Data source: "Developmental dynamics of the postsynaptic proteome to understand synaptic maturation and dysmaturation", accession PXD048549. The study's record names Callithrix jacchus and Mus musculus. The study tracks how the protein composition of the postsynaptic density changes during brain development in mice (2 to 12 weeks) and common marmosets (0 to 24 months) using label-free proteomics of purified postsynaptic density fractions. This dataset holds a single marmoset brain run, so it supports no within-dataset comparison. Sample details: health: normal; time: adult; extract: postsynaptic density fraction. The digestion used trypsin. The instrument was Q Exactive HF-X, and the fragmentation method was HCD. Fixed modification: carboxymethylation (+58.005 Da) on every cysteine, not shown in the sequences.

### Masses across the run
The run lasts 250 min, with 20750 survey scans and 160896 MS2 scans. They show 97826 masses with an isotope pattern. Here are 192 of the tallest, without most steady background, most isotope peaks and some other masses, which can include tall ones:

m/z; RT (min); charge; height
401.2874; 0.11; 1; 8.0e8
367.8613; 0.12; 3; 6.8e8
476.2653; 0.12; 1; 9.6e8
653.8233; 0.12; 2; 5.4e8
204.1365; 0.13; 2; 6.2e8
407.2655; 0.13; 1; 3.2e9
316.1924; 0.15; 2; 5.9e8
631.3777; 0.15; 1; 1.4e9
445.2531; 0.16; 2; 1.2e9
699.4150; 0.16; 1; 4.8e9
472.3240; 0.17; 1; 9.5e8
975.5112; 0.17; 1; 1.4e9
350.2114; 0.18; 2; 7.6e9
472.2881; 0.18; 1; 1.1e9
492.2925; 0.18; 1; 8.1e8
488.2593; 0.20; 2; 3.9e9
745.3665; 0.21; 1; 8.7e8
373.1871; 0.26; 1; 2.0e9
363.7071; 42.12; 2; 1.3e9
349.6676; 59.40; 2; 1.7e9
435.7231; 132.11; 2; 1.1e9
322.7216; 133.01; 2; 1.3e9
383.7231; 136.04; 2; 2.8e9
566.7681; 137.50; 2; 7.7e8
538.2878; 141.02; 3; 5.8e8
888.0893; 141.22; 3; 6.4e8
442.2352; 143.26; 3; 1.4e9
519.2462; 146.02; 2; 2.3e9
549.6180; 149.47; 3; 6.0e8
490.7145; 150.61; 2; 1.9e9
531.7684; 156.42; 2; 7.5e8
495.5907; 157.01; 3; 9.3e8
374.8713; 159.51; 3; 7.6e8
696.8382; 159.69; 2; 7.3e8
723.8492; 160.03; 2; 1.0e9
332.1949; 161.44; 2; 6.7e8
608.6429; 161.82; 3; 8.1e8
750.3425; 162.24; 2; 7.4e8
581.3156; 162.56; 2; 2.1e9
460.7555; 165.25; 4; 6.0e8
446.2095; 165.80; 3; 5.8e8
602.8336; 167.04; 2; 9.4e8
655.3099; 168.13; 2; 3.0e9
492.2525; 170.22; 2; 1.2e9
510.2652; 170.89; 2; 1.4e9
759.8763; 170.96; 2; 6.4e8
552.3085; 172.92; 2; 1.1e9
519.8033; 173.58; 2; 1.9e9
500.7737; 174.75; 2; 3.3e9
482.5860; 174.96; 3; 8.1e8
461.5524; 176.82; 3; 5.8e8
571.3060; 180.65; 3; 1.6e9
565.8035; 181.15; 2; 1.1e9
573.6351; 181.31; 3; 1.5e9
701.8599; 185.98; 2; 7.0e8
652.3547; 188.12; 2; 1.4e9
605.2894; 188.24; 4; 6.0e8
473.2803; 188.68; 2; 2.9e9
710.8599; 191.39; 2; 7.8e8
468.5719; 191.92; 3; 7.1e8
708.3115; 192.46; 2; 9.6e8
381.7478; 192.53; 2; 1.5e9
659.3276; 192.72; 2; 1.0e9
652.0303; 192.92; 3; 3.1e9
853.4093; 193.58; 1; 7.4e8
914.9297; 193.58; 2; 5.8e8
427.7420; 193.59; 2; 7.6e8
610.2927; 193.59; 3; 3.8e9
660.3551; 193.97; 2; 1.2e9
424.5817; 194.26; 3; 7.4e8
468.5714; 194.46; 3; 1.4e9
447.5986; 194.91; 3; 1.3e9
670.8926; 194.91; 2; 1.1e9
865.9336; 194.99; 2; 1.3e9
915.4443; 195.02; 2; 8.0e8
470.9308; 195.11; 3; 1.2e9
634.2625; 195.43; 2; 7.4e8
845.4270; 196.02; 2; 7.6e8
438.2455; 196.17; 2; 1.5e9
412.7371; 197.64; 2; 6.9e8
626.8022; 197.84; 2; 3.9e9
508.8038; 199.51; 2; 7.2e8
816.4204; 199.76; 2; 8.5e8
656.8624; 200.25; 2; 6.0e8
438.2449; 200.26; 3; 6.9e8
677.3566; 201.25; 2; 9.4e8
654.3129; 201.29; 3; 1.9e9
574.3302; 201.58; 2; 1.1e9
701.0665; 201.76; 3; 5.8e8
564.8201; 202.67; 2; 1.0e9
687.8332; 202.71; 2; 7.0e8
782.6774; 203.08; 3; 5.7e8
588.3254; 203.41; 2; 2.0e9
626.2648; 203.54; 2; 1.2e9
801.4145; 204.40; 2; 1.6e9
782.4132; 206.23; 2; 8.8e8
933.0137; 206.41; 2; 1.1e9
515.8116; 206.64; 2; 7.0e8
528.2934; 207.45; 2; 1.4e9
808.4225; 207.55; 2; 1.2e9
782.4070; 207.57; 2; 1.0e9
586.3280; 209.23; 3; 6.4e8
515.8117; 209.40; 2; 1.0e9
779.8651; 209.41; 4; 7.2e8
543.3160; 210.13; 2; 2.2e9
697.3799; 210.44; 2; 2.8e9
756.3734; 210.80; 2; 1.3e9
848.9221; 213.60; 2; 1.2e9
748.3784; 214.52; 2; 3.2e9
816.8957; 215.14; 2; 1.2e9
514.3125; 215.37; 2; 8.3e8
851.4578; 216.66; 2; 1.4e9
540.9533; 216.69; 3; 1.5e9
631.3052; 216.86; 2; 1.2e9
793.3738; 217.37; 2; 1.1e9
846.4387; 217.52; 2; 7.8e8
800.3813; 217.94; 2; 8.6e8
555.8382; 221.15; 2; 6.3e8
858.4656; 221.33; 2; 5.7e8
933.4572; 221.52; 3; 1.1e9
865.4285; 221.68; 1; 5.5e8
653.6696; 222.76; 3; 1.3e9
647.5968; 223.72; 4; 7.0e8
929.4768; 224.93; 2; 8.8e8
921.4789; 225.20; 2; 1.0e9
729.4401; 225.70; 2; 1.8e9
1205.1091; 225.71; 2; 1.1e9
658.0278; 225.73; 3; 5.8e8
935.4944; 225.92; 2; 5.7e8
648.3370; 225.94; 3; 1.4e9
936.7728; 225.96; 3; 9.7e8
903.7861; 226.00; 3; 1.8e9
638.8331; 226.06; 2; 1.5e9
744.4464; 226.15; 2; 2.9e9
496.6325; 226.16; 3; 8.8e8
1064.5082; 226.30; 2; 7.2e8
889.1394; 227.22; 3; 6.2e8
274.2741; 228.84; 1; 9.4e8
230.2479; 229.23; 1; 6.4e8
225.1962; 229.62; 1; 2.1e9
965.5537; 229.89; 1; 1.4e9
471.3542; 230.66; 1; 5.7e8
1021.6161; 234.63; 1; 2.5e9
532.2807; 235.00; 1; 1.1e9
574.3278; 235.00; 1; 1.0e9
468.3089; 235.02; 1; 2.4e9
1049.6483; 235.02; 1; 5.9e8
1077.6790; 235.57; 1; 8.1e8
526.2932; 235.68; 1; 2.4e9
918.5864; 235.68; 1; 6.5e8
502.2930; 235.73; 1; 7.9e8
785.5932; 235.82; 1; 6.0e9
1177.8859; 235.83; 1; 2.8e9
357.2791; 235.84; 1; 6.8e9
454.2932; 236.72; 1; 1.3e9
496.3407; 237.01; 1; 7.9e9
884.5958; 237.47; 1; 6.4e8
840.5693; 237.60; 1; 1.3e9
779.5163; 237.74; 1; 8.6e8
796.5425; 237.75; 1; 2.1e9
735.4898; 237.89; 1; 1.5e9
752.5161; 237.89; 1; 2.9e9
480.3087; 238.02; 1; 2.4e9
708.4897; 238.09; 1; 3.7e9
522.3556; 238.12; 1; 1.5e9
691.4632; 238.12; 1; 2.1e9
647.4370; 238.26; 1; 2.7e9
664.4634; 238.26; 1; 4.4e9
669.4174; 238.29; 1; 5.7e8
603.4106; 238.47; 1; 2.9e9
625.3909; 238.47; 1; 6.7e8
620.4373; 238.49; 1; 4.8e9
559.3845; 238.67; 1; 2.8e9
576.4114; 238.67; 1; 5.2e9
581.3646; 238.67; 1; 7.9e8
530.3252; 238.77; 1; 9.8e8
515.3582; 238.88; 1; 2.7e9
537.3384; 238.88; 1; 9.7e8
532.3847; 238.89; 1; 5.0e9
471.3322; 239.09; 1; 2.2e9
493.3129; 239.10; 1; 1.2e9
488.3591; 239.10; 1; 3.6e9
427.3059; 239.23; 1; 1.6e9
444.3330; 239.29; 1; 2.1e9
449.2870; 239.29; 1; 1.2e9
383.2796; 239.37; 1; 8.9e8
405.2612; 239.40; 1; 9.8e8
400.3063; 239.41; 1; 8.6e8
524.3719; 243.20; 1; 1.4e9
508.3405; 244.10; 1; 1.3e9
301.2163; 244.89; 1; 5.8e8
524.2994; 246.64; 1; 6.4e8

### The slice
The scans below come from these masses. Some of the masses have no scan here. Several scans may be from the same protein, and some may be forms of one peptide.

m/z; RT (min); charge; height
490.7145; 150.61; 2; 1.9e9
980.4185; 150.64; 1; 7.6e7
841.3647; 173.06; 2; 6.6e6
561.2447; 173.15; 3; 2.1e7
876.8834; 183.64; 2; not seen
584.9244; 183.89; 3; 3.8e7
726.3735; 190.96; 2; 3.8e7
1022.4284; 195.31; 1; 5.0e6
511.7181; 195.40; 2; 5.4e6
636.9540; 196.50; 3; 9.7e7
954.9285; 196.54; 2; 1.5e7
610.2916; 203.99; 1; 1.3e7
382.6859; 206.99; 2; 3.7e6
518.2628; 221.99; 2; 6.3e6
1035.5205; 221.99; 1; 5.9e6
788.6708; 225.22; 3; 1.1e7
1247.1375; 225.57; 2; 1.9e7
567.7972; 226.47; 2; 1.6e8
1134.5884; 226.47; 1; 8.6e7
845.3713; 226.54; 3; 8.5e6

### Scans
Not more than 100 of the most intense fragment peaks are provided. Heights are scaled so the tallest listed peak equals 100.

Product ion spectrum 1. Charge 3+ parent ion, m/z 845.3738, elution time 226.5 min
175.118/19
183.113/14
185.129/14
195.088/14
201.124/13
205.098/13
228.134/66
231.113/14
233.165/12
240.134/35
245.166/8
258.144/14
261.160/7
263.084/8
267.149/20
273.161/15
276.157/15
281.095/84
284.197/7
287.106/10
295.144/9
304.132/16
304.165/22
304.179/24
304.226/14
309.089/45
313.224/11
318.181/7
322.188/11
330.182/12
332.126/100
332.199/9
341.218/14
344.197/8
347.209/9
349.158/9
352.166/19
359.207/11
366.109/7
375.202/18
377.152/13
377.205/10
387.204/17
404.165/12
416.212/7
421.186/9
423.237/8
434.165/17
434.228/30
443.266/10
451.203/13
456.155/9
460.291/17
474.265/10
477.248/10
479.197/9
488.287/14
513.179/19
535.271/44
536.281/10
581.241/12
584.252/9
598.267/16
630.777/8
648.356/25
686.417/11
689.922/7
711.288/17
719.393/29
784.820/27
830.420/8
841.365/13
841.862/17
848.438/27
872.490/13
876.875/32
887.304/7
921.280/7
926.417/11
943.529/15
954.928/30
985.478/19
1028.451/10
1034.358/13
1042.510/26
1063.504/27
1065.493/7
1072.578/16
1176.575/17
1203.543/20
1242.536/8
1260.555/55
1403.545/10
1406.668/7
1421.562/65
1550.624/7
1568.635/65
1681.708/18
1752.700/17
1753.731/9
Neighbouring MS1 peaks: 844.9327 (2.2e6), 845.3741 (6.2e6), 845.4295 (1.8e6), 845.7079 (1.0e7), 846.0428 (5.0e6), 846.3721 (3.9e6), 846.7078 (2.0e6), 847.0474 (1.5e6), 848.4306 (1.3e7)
Call: GLCFFGVALFCGCGHEALTGTEK
Match probability: 99%
Marked peaks: y2 276.157; y3 377.205; y4 434.228; y5 535.271; y6 648.356; y7 719.393; y8 848.438; y9 985.478; y10 1042.510; y11 1203.543; y12 1260.555; y12^2 630.777; y13 1421.562; y13^2 711.288; y14 1568.635; y14^2 784.820; y15 1681.708; y15^2 841.365; y16^2 876.875; y17^2 926.417; y18^2 954.928; y19^2 1028.451; b3 332.126; b4 479.197; y2-H2O 258.144; y4-H2O 416.212; y8-H2O 830.420; y12-H2O 1242.536; y13-H2O 1403.545; y14-H2O 1550.624; a3 304.132; a4 451.203; internal AL 185.129; internal GH 195.088; internal FG 205.098; internal GVA 228.134; internal LF-CO 233.165; internal LF 261.160; internal FF-CO 267.149; internal CF-CO 281.095; internal VAL 284.197; internal FF 295.144; internal FGV 304.165; internal CF 309.089; internal ALF 332.199; internal GVAL 341.218; internal FFG 352.166; internal FCG 366.109; internal FGVA 375.202; internal CFF 456.155; internal CFFG 513.179; y15^2+i 841.862

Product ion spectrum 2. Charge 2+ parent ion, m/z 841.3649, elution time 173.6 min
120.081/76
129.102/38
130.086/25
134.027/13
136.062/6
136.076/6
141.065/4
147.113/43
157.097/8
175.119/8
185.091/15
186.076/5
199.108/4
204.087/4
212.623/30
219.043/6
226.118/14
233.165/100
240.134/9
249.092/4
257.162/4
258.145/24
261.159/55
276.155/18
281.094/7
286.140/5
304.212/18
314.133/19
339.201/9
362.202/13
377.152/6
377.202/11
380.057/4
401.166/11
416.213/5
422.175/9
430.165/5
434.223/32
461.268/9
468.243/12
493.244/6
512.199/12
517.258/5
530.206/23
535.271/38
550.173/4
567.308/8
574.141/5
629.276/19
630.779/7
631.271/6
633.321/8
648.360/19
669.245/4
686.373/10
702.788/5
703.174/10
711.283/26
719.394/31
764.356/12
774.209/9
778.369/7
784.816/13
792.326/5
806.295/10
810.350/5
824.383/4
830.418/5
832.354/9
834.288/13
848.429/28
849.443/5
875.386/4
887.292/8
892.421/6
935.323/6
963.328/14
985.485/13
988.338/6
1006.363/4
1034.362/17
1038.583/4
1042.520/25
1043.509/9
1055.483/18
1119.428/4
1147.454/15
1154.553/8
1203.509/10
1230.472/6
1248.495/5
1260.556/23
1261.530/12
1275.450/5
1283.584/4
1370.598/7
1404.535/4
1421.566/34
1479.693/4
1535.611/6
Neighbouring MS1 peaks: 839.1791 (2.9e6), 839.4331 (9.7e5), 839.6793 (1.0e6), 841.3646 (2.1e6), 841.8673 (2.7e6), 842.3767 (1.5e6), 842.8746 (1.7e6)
Against scan 1, the neutral mass is about 852.38 Da lighter. Shared peaks include scan 1's y8, y9, y10, y12, y12^2, y13, y13^2 and y14^2.
Call: LFCGCGHEALTGTEK
Match probability: 99%
Marked peaks: y1 147.113; y2 276.155; y3 377.202; y4 434.223; y5 535.271; y6 648.360; y7 719.394; y8 848.429; y9 985.485; y9^2 493.244; y10 1042.520; y11 1203.509; y12 1260.556; y12^2 630.779; y13 1421.566; y13^2 711.283; y14^2 784.816; b2 261.159; b3 422.175; b7 834.288; b8 963.328; b9 1034.362; b10 1147.454; b11 1248.495; b14 1535.611; y1-H2O 129.102; y1-NH3 130.086; y2-H2O 258.145; y4-H2O 416.213; y5-H2O 517.258; y8-H2O 830.418; y13-NH3 1404.535; y13-NH3^2 702.788; b11-H2O 1230.472; a2 233.165; a7 806.295; precursor-H2O^2 832.354; internal CG 219.043; internal CGC 380.057; F immonium 120.081

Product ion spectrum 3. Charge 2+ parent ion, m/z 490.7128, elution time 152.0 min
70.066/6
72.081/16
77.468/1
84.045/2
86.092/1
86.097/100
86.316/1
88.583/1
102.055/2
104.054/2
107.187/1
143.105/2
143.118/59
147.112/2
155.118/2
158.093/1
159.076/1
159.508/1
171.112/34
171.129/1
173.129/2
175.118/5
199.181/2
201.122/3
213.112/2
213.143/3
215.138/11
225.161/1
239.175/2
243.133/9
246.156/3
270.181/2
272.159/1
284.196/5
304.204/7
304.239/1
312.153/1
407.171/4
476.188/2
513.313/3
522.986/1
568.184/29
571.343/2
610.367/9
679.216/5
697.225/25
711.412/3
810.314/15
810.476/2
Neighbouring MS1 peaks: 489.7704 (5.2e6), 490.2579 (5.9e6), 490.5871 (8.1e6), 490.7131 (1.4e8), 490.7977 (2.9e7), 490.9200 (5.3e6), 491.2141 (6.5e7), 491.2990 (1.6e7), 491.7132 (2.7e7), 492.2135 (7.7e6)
Call: GLLECCAR
Match probability: 99%
Marked peaks: y1 175.118; y2 246.156; y3 407.171; y4 568.184; y5 697.225; y6 810.314; b2 171.112; b3 284.196; y1-NH3 158.093; y5-H2O 679.216; a2 143.118; internal LE-CO 215.138; internal LE 243.133; E-H2O immonium 84.045; L/I immonium 86.097; E immonium 102.055

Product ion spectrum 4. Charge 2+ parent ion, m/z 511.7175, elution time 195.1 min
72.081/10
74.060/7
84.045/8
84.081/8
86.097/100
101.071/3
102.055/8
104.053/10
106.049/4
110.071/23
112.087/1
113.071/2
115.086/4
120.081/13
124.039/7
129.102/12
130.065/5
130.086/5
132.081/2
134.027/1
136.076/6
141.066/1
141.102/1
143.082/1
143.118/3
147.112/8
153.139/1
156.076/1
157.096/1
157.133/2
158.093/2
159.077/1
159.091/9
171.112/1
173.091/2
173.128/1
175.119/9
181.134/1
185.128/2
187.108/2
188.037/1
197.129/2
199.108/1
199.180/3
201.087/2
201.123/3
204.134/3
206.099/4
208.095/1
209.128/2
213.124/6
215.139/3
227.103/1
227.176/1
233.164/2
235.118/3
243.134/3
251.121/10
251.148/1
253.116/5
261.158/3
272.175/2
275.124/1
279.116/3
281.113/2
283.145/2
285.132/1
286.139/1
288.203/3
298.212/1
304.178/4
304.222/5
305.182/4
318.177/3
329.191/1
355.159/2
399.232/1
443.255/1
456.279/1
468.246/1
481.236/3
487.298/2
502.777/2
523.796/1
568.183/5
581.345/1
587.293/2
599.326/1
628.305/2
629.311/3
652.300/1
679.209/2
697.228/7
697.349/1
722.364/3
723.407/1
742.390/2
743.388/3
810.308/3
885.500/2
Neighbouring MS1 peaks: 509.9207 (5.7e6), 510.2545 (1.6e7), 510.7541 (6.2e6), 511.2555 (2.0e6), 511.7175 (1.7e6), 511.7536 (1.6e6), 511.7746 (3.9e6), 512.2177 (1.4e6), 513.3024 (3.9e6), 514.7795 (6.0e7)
Compared with scan 3, this peptide measures about 42.01 Da heavier. The peaks in common include scan 3's y1, y4, y5 and y6. Shifted by that mass: that scan's b2 to 213.124.
Call: [Acetyl]-GLLECCAR
Match probability: 99%
Marked peaks: y1 175.119; y4 568.183; y5 697.228; y6 810.308; b2 213.124; y1-NH3 158.093; y5-H2O 679.209; a2 185.128; a3 298.212; E-H2O immonium 84.045; L/I immonium 86.097; E immonium 102.055; R-NH3 immonium 112.087

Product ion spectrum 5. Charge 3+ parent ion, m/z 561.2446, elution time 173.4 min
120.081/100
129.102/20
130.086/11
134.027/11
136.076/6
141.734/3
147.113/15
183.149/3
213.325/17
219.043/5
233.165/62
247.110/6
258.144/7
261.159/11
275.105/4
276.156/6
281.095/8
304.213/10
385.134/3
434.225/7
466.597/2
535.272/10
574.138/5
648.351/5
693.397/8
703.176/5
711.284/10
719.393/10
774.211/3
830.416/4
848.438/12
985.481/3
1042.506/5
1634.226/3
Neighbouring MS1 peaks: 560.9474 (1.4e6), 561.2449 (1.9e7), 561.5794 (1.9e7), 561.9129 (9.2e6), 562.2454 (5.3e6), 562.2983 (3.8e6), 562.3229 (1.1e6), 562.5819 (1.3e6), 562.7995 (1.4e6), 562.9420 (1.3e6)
The same neutral mass as scan 2, in a different charge state and at about the same time. The peaks in common include that scan's y4, y5, y6, y7, y8, y9, y10 and y13^2.
Call: LFCGCGHEALTGTEK
Match probability: 99%
Marked peaks: y1 147.113; y2 276.156; y4 434.225; y5 535.272; y6 648.351; y7 719.393; y8 848.438; y9 985.481; y10 1042.506; y13^2 711.284; b2 261.159; y1-H2O 129.102; y1-NH3 130.086; y2-H2O 258.144; y8-H2O 830.416; a2 233.165; internal CG 219.043; F immonium 120.081

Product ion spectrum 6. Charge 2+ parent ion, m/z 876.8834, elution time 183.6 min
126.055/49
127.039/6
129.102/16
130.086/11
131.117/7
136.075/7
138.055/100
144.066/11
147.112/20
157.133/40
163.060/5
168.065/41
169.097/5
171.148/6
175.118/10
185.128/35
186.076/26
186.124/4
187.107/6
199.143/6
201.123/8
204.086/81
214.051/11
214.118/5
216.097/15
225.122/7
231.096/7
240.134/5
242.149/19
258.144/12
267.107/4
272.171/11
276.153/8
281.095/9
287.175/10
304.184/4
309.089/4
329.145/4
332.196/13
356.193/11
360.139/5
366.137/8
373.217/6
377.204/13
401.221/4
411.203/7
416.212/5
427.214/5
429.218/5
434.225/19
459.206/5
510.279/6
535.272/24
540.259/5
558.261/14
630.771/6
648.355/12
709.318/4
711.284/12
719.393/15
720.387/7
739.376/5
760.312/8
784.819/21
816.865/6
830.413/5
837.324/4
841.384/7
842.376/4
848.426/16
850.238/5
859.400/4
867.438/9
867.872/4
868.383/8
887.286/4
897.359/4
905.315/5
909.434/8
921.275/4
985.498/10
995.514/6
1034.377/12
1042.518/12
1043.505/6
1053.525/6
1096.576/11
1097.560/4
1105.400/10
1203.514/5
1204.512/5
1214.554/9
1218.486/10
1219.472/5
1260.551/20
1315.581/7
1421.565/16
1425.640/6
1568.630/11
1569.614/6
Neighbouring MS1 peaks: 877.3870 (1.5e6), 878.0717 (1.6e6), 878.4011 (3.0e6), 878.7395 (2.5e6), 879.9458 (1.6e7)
Relative to scan 2, the neutral mass is about 71.04 Da heavier. Shared peaks include that scan's y9, y10, y11, y12, y12^2, y13, y13^2 and y14^2. Moved by the same mass: that scan's b2 to 332.196 (b3 here), b7 to 905.315 (b8 here), b8 to 1034.377 (b9 here), b9 to 1105.400 (b10 here), b10 to 1218.486 (b11 here).
Call: ALFCGCGHEALTGTEK
Match probability: 99%
Marked peaks: y1 147.112; y2 276.153; y3 377.204; y4 434.225; y5 535.272; y6 648.355; y7 719.393; y8 848.426; y9 985.498; y10 1042.518; y11 1203.514; y12 1260.551; y12^2 630.771; y13 1421.565; y13^2 711.284; y14 1568.630; y14^2 784.819; b2 185.128; b3 332.196; b8 905.315; b9 1034.377; b10 1105.400; b11 1218.486; y1-H2O 129.102; y1-NH3 130.086; y2-H2O 258.144; y4-H2O 416.212; y8-H2O 830.413; a2 157.133; precursor-H2O^2 867.872; y11+i 1204.512

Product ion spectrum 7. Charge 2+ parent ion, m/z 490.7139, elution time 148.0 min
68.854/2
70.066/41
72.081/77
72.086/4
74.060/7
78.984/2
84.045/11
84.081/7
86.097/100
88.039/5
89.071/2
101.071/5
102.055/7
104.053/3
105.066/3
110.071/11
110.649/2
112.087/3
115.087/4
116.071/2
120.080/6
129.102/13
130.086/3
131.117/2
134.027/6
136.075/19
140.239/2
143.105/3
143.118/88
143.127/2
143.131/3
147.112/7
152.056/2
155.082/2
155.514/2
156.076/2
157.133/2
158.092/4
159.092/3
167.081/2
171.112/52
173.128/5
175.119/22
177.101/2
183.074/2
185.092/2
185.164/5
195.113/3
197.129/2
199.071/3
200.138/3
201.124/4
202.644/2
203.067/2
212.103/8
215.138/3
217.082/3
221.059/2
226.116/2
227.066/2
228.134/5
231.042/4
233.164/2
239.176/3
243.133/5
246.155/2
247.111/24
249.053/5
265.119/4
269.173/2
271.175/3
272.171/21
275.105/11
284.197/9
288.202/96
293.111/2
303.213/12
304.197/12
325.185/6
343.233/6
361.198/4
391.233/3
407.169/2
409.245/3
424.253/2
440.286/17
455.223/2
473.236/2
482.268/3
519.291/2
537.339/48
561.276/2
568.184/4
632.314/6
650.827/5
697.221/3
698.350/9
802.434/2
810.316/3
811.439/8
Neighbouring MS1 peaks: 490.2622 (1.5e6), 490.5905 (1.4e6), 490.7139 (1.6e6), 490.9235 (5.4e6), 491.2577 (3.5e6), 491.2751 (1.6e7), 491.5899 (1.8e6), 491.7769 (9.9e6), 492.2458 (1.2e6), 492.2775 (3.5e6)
The same precursor as scan 3, but 4 min earlier. The peaks in common include scan 3's b2, b3, y1, y2, y3, y4, y5 and y6.
Call: GLLECCAR
Match probability: 99%
Marked peaks: y1 175.119; y2 246.155; y3 407.169; y4 568.184; y5 697.221; y6 810.316; b2 171.112; b3 284.197; y1-NH3 158.092; a2 143.118; E-H2O immonium 84.045; L/I immonium 86.097; E immonium 102.055; R-NH3 immonium 112.087
Likely interfering peptide: AVLCPPPVK, charge 2, m/z 491.28; its peaks: y1 147.112; y3 343.233; y4 440.286; y5 537.339; y6 698.350; y7 811.439

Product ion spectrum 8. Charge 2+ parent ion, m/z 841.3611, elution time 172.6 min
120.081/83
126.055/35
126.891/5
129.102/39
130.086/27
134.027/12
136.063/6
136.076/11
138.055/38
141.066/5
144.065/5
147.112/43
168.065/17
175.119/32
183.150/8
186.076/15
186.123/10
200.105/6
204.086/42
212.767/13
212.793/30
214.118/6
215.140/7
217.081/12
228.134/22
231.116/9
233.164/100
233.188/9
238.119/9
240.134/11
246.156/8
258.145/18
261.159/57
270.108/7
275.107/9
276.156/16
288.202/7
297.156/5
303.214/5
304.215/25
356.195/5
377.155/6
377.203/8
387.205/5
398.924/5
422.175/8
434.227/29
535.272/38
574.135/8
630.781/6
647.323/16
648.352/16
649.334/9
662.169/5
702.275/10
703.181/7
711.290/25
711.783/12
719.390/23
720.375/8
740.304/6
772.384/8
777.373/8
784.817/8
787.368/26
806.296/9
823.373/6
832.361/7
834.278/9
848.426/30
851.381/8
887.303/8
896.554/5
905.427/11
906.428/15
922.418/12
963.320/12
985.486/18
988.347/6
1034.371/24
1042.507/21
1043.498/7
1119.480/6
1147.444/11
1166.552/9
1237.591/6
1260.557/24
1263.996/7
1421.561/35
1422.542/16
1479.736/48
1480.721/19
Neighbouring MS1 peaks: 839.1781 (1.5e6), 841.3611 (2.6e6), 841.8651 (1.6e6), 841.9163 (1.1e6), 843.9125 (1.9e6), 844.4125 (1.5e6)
The same neutral mass as scan 5, at another charge. Recurring here: scan 5's y4, y5, y6, y7, y8, y9, y10 and y13^2.
Call: LFCGCGHEALTGTEK
Match probability: 99%
Marked peaks: y1 147.112; y2 276.156; y3 377.203; y4 434.227; y5 535.272; y6 648.352; y7 719.390; y8 848.426; y9 985.486; y10 1042.507; y12 1260.557; y12^2 630.781; y13 1421.561; y13^2 711.290; y14^2 784.817; b2 261.159; b3 422.175; b7 834.278; b8 963.320; b9 1034.371; b10 1147.444; y1-H2O 129.102; y1-NH3 130.086; y2-H2O 258.145; y13-H2O^2 702.275; a2 233.164; a7 806.296; precursor-H2O^2 832.361; internal LT 215.140; F immonium 120.081

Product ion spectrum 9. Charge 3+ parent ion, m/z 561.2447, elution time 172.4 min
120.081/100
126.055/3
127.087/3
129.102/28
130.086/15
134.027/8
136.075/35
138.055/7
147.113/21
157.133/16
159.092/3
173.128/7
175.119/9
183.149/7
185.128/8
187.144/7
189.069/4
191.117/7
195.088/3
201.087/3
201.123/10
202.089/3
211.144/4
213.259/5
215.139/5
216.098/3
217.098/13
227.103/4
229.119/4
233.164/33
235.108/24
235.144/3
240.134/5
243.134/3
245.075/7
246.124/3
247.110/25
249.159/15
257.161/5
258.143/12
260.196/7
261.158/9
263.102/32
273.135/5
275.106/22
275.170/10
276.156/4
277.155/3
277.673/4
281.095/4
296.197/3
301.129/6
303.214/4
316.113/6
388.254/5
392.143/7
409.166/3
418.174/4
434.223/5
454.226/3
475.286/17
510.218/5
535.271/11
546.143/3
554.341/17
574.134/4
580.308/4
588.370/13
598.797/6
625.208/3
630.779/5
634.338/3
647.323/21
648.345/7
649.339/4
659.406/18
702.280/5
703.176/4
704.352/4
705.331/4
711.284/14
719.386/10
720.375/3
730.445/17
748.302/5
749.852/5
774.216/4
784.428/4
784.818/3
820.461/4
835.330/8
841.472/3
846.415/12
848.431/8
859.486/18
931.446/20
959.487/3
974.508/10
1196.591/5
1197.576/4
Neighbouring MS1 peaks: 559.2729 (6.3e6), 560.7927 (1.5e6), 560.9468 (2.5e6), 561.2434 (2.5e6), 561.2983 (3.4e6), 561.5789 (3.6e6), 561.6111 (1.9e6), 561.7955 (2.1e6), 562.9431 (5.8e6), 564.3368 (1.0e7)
The same precursor as scan 5. Shared peaks include that scan's y1, y2, y4, y5, y6, y7, y8 and y13^2.
Call: LFCGCGHEALTGTEK
Match probability: 99%
Marked peaks: y1 147.113; y2 276.156; y4 434.223; y5 535.271; y6 648.345; y7 719.386; y8 848.431; y12^2 630.779; y13^2 711.284; y14^2 784.818; b2 261.158; y1-H2O 129.102; y1-NH3 130.086; y2-H2O 258.143; y13-H2O^2 702.280; a2 233.164; F immonium 120.081

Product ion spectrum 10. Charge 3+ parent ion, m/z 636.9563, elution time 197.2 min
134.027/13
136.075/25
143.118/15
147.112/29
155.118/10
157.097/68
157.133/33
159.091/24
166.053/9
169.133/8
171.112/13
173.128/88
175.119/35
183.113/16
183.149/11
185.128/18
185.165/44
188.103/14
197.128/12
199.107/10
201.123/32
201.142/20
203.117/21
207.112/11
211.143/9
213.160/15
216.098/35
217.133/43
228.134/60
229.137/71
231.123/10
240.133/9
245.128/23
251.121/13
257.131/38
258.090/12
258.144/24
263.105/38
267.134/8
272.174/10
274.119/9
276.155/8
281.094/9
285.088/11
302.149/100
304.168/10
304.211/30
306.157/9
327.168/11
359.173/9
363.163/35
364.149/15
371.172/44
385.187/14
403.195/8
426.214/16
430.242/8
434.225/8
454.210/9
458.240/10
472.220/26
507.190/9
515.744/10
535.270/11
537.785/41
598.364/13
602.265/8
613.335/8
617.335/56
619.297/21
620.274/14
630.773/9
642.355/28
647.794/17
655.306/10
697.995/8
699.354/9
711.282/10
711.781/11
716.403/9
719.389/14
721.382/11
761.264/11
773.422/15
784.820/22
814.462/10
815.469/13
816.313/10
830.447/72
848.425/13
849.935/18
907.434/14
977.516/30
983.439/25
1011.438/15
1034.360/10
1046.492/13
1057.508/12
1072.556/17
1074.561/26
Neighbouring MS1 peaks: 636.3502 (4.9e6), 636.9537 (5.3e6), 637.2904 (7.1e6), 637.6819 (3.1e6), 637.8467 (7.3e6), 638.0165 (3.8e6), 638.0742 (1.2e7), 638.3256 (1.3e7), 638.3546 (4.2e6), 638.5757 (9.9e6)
Against scan 6, this peptide measures about 156.09 Da heavier. Shared peaks include scan 6's y2, y4, y5, y7, y8, y12^2, y13^2 and y14^2.
Call: GVALFCGCGHEALTGTEK
Match probability: 90%
Marked peaks: y1 147.112; y2 276.155; y4 434.225; y5 535.270; y7 719.389; y8 848.425; y11^2 602.265; y12^2 630.773; y13^2 711.282; y14^2 784.820; b2 157.097; b3 228.134; y2-H2O 258.144; y13^2+i 711.781

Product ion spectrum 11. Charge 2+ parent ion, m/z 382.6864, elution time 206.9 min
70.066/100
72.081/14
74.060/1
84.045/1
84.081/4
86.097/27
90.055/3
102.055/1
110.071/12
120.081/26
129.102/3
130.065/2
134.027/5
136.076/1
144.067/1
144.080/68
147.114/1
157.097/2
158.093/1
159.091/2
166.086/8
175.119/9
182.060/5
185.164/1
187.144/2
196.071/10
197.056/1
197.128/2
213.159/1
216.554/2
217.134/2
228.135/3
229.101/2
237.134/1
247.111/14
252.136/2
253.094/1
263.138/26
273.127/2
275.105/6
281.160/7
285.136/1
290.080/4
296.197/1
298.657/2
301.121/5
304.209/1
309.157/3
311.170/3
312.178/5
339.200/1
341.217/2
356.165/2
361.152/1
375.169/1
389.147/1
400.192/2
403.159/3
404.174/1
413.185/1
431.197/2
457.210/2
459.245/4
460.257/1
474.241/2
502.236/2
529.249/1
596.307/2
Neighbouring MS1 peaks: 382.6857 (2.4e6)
Call: no confident match

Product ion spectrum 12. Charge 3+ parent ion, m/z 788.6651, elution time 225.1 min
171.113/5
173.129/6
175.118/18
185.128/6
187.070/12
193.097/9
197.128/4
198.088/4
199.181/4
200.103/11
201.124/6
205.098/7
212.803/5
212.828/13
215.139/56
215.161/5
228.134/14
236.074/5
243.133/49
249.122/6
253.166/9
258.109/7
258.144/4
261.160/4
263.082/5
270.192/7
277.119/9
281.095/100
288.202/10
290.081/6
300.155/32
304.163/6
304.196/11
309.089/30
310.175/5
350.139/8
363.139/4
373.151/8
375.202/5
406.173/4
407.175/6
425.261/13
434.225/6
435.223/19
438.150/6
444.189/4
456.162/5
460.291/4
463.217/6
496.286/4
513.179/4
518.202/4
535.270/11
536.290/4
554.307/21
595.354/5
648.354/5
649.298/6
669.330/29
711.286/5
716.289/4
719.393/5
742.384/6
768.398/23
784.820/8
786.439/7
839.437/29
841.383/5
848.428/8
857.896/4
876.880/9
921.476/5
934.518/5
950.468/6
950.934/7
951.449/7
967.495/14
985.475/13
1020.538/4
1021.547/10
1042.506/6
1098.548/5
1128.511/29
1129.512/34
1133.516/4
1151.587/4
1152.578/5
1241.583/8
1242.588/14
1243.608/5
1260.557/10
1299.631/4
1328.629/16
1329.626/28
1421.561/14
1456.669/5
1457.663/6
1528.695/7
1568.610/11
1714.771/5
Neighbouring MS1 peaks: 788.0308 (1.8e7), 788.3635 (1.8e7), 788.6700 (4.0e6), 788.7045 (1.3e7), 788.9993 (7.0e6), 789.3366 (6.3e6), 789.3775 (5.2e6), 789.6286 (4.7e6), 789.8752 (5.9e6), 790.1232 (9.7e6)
Compared with scan 1, this peptide measures about 170.13 Da lighter. Recurring here: scan 1's y8, y10, y12, y13, y13^2, y14, y14^2 and y16^2.
Call: CFFGVALFCGCGHEALTGTEK
Match probability: 90%
Marked peaks: y4 434.225; y5 535.270; y6 648.354; y7 719.393; y8 848.428; y10 1042.506; y12 1260.557; y13 1421.561; y13^2 711.286; y14 1568.610; y14^2 784.820; y16^2 876.880; b2 309.089; b3 456.162; b4 513.179; y2-H2O 258.144; y9-H2O 967.495; b3-H2O 438.150; a2 281.095; internal GVA 228.134; internal FGV 304.163; internal FGVA 375.202

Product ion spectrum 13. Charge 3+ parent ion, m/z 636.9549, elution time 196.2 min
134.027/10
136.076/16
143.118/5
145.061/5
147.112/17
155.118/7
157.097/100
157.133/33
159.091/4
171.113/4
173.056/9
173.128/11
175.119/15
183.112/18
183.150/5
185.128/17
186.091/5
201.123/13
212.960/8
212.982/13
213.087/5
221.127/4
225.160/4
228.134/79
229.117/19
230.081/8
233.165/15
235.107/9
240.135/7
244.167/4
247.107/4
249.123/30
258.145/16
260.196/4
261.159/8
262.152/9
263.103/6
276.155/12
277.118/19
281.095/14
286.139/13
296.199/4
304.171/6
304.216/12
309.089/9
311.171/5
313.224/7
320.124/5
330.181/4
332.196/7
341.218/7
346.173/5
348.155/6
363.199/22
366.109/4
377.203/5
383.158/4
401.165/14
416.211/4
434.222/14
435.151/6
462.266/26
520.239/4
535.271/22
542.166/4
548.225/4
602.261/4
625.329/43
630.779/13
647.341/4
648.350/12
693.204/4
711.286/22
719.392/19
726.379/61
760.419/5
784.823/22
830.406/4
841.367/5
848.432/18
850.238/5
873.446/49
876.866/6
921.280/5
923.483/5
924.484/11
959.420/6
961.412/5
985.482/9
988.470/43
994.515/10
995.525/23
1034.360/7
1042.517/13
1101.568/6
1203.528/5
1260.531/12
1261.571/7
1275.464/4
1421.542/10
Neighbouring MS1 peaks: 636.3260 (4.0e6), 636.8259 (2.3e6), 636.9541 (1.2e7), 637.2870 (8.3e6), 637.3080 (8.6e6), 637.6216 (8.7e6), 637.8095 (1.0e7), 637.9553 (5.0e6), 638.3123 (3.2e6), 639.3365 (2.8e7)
Same precursor as scan 10. Shared peaks include scan 10's y4, y5, y7, y8, y11^2, y12^2, y13^2 and y14^2.
Call: GVALFCGCGHEALTGTEK
Match probability: 99%
Marked peaks: y1 147.112; y2 276.155; y3 377.203; y4 434.222; y5 535.271; y6 648.350; y7 719.392; y8 848.432; y9 985.482; y10 1042.517; y11 1203.528; y11^2 602.261; y12 1260.531; y12^2 630.779; y13 1421.542; y13^2 711.286; y14^2 784.823; y15^2 841.367; y16^2 876.866; b2 157.097; b3 228.134; b4 341.218; y2-H2O 258.145; y4-H2O 416.211; a4 313.224; internal ALF 332.196; internal FCG 366.109

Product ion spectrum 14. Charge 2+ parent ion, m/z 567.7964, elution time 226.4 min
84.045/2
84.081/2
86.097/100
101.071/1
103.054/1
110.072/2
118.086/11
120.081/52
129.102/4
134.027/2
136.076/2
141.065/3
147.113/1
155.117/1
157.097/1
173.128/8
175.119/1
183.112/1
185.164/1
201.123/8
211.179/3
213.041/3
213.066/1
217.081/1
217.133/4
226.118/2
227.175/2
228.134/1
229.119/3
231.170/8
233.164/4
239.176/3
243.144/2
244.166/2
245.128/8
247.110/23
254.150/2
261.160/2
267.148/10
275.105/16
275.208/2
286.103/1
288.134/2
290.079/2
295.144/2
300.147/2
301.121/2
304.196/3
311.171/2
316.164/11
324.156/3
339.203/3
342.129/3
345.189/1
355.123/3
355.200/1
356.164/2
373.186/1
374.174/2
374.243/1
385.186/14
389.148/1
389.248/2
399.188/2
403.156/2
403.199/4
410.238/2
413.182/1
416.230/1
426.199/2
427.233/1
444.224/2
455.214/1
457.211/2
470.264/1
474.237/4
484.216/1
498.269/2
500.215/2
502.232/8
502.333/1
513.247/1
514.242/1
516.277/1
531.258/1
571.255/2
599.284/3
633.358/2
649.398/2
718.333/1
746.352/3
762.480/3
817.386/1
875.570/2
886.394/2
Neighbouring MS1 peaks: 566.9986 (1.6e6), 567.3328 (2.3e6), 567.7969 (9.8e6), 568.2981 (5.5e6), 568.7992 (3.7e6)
Call: CLVGAPFASLV
Match probability: 99%
Marked peaks: y1 118.086; y2 231.170; y6 633.358; b2 275.105; b3 374.174; b5 502.232; b6 599.284; b7 746.352; b8 817.386; b3-H2O 356.164; b4-H2O 413.182; b5-H2O 484.216; a1 134.027; a2 247.110; a5 474.237; internal VG-CO 129.102; internal VG 157.097; internal SL-CO 173.128; internal SL-H2O 183.112; internal SL 201.123; internal PF-CO 217.133; internal GAP 226.118; internal VGA 228.134; internal PF 245.128; internal APF 316.164; internal GAPF 373.186; internal PFAS 403.199; internal PFASL 516.277; L/I immonium 86.097; F immonium 120.081

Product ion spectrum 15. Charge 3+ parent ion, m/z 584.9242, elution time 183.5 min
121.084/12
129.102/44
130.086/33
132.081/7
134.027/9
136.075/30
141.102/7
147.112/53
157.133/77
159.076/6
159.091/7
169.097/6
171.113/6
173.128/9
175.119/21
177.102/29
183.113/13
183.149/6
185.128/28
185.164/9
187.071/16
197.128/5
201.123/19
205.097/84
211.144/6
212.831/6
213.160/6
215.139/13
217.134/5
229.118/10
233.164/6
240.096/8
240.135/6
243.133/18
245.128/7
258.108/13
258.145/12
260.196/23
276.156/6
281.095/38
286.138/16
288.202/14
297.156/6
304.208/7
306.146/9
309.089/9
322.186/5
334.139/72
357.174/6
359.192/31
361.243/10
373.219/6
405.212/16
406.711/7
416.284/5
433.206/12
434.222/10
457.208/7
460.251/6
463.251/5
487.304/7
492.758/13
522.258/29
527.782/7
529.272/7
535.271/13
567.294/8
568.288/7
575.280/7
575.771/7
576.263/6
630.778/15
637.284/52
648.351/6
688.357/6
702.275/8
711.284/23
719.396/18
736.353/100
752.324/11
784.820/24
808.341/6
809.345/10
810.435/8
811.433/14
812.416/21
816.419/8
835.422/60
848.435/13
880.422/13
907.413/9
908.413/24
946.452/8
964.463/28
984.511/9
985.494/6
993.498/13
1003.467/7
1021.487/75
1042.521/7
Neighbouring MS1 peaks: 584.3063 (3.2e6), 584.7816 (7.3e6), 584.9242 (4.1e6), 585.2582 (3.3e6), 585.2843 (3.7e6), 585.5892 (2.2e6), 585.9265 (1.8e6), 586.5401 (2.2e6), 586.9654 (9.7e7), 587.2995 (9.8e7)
The same neutral mass as scan 6, in a different charge state and at about the same time. Recurring here: scan 6's y6, y7, y8, y9, y10, y12^2, y13^2 and y14^2.
Call: ALFCGCGHEALTGTEK
Match probability: 99%
Marked peaks: y1 147.112; y2 276.156; y4 434.222; y5 535.271; y6 648.351; y7 719.396; y8 848.435; y9 985.494; y10 1042.521; y12^2 630.778; y13^2 711.284; y14^2 784.820; b2 185.128; y1-H2O 129.102; y1-NH3 130.086; y2-H2O 258.145; y3-H2O 359.192; y13-H2O^2 702.275; a2 157.133

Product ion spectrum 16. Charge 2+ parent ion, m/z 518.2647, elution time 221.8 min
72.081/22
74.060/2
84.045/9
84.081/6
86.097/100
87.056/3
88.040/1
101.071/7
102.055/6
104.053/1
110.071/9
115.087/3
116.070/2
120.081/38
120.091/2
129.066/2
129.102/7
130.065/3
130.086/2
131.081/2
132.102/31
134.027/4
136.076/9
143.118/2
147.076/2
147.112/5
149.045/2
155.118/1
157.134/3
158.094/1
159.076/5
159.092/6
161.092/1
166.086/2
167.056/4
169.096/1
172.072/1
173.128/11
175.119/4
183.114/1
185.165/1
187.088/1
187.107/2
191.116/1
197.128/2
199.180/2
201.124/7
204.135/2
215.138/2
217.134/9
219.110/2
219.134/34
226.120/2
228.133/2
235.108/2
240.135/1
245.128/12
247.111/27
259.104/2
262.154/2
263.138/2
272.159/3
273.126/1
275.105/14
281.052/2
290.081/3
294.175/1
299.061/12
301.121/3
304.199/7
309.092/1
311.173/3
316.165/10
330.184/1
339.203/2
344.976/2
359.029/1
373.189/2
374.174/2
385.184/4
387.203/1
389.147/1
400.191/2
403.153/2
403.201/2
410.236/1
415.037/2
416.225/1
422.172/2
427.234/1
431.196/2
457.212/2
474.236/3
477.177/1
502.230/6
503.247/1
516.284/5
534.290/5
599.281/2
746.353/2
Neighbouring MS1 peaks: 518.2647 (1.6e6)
Compared with scan 14, this peptide measures about 99.06 Da lighter. Recurring here: that scan's b2, b3, b5, b6 and b7. Shifted by that mass: that scan's y2 to 132.102 (y1 here), y6 to 534.290 (y5 here).
Call: CLVGAPFASL
Match probability: 99%
Marked peaks: y1 132.102; y2 219.134; y5 534.290; b2 275.105; b3 374.174; b4 431.196; b5 502.230; b6 599.281; b7 746.353; y2-H2O 201.124; y3-H2O 272.159; y5-H2O 516.284; a1 134.027; a2 247.111; a4 403.201; a5 474.236; internal GA-CO 101.071; internal GA 129.066; internal AS-CO 131.081; internal AS 159.076; internal AP 169.096; internal PF-CO 217.134; internal GAP 226.120; internal VGA 228.133; internal PF 245.128; internal APF 316.165; internal GAPF 373.189; internal APFA 387.203; V immonium 72.081; L/I immonium 86.097; F immonium 120.081

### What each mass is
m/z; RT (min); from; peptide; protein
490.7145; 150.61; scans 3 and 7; GLLECCAR; PLP1
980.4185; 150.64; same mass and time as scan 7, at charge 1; GLLECCAR; PLP1
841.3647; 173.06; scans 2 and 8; LFCGCGHEALTGTEK; PLP1
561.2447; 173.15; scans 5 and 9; LFCGCGHEALTGTEK; PLP1
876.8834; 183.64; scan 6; ALFCGCGHEALTGTEK; PLP1
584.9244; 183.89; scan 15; ALFCGCGHEALTGTEK; PLP1
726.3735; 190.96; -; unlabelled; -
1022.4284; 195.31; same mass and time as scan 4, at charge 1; [Acetyl]-GLLECCAR; PLP1
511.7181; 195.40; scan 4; [Acetyl]-GLLECCAR; PLP1
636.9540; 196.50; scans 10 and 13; GVALFCGCGHEALTGTEK; PLP1
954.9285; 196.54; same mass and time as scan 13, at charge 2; GVALFCGCGHEALTGTEK; PLP1
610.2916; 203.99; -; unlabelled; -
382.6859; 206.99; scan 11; unlabelled; -
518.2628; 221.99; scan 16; CLVGAPFASL; PLP1
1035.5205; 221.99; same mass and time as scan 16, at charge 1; CLVGAPFASL; PLP1
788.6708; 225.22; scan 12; CFFGVALFCGCGHEALTGTEK; PLP1
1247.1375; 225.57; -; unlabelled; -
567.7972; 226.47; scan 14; CLVGAPFASLV; PLP1
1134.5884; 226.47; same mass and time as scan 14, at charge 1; CLVGAPFASLV; PLP1
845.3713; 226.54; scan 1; GLCFFGVALFCGCGHEALTGTEK; PLP1

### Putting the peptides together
- Scans 1, 2, 3, 4, 5, 6, 7, 8, 9, 10, 12, 13, 14, 15 and 16: 8 peptides of Myelin proteolipid protein (PLP1, F7F5H2). These scans cover residues 2-20 and 23-45 of its 277 residues.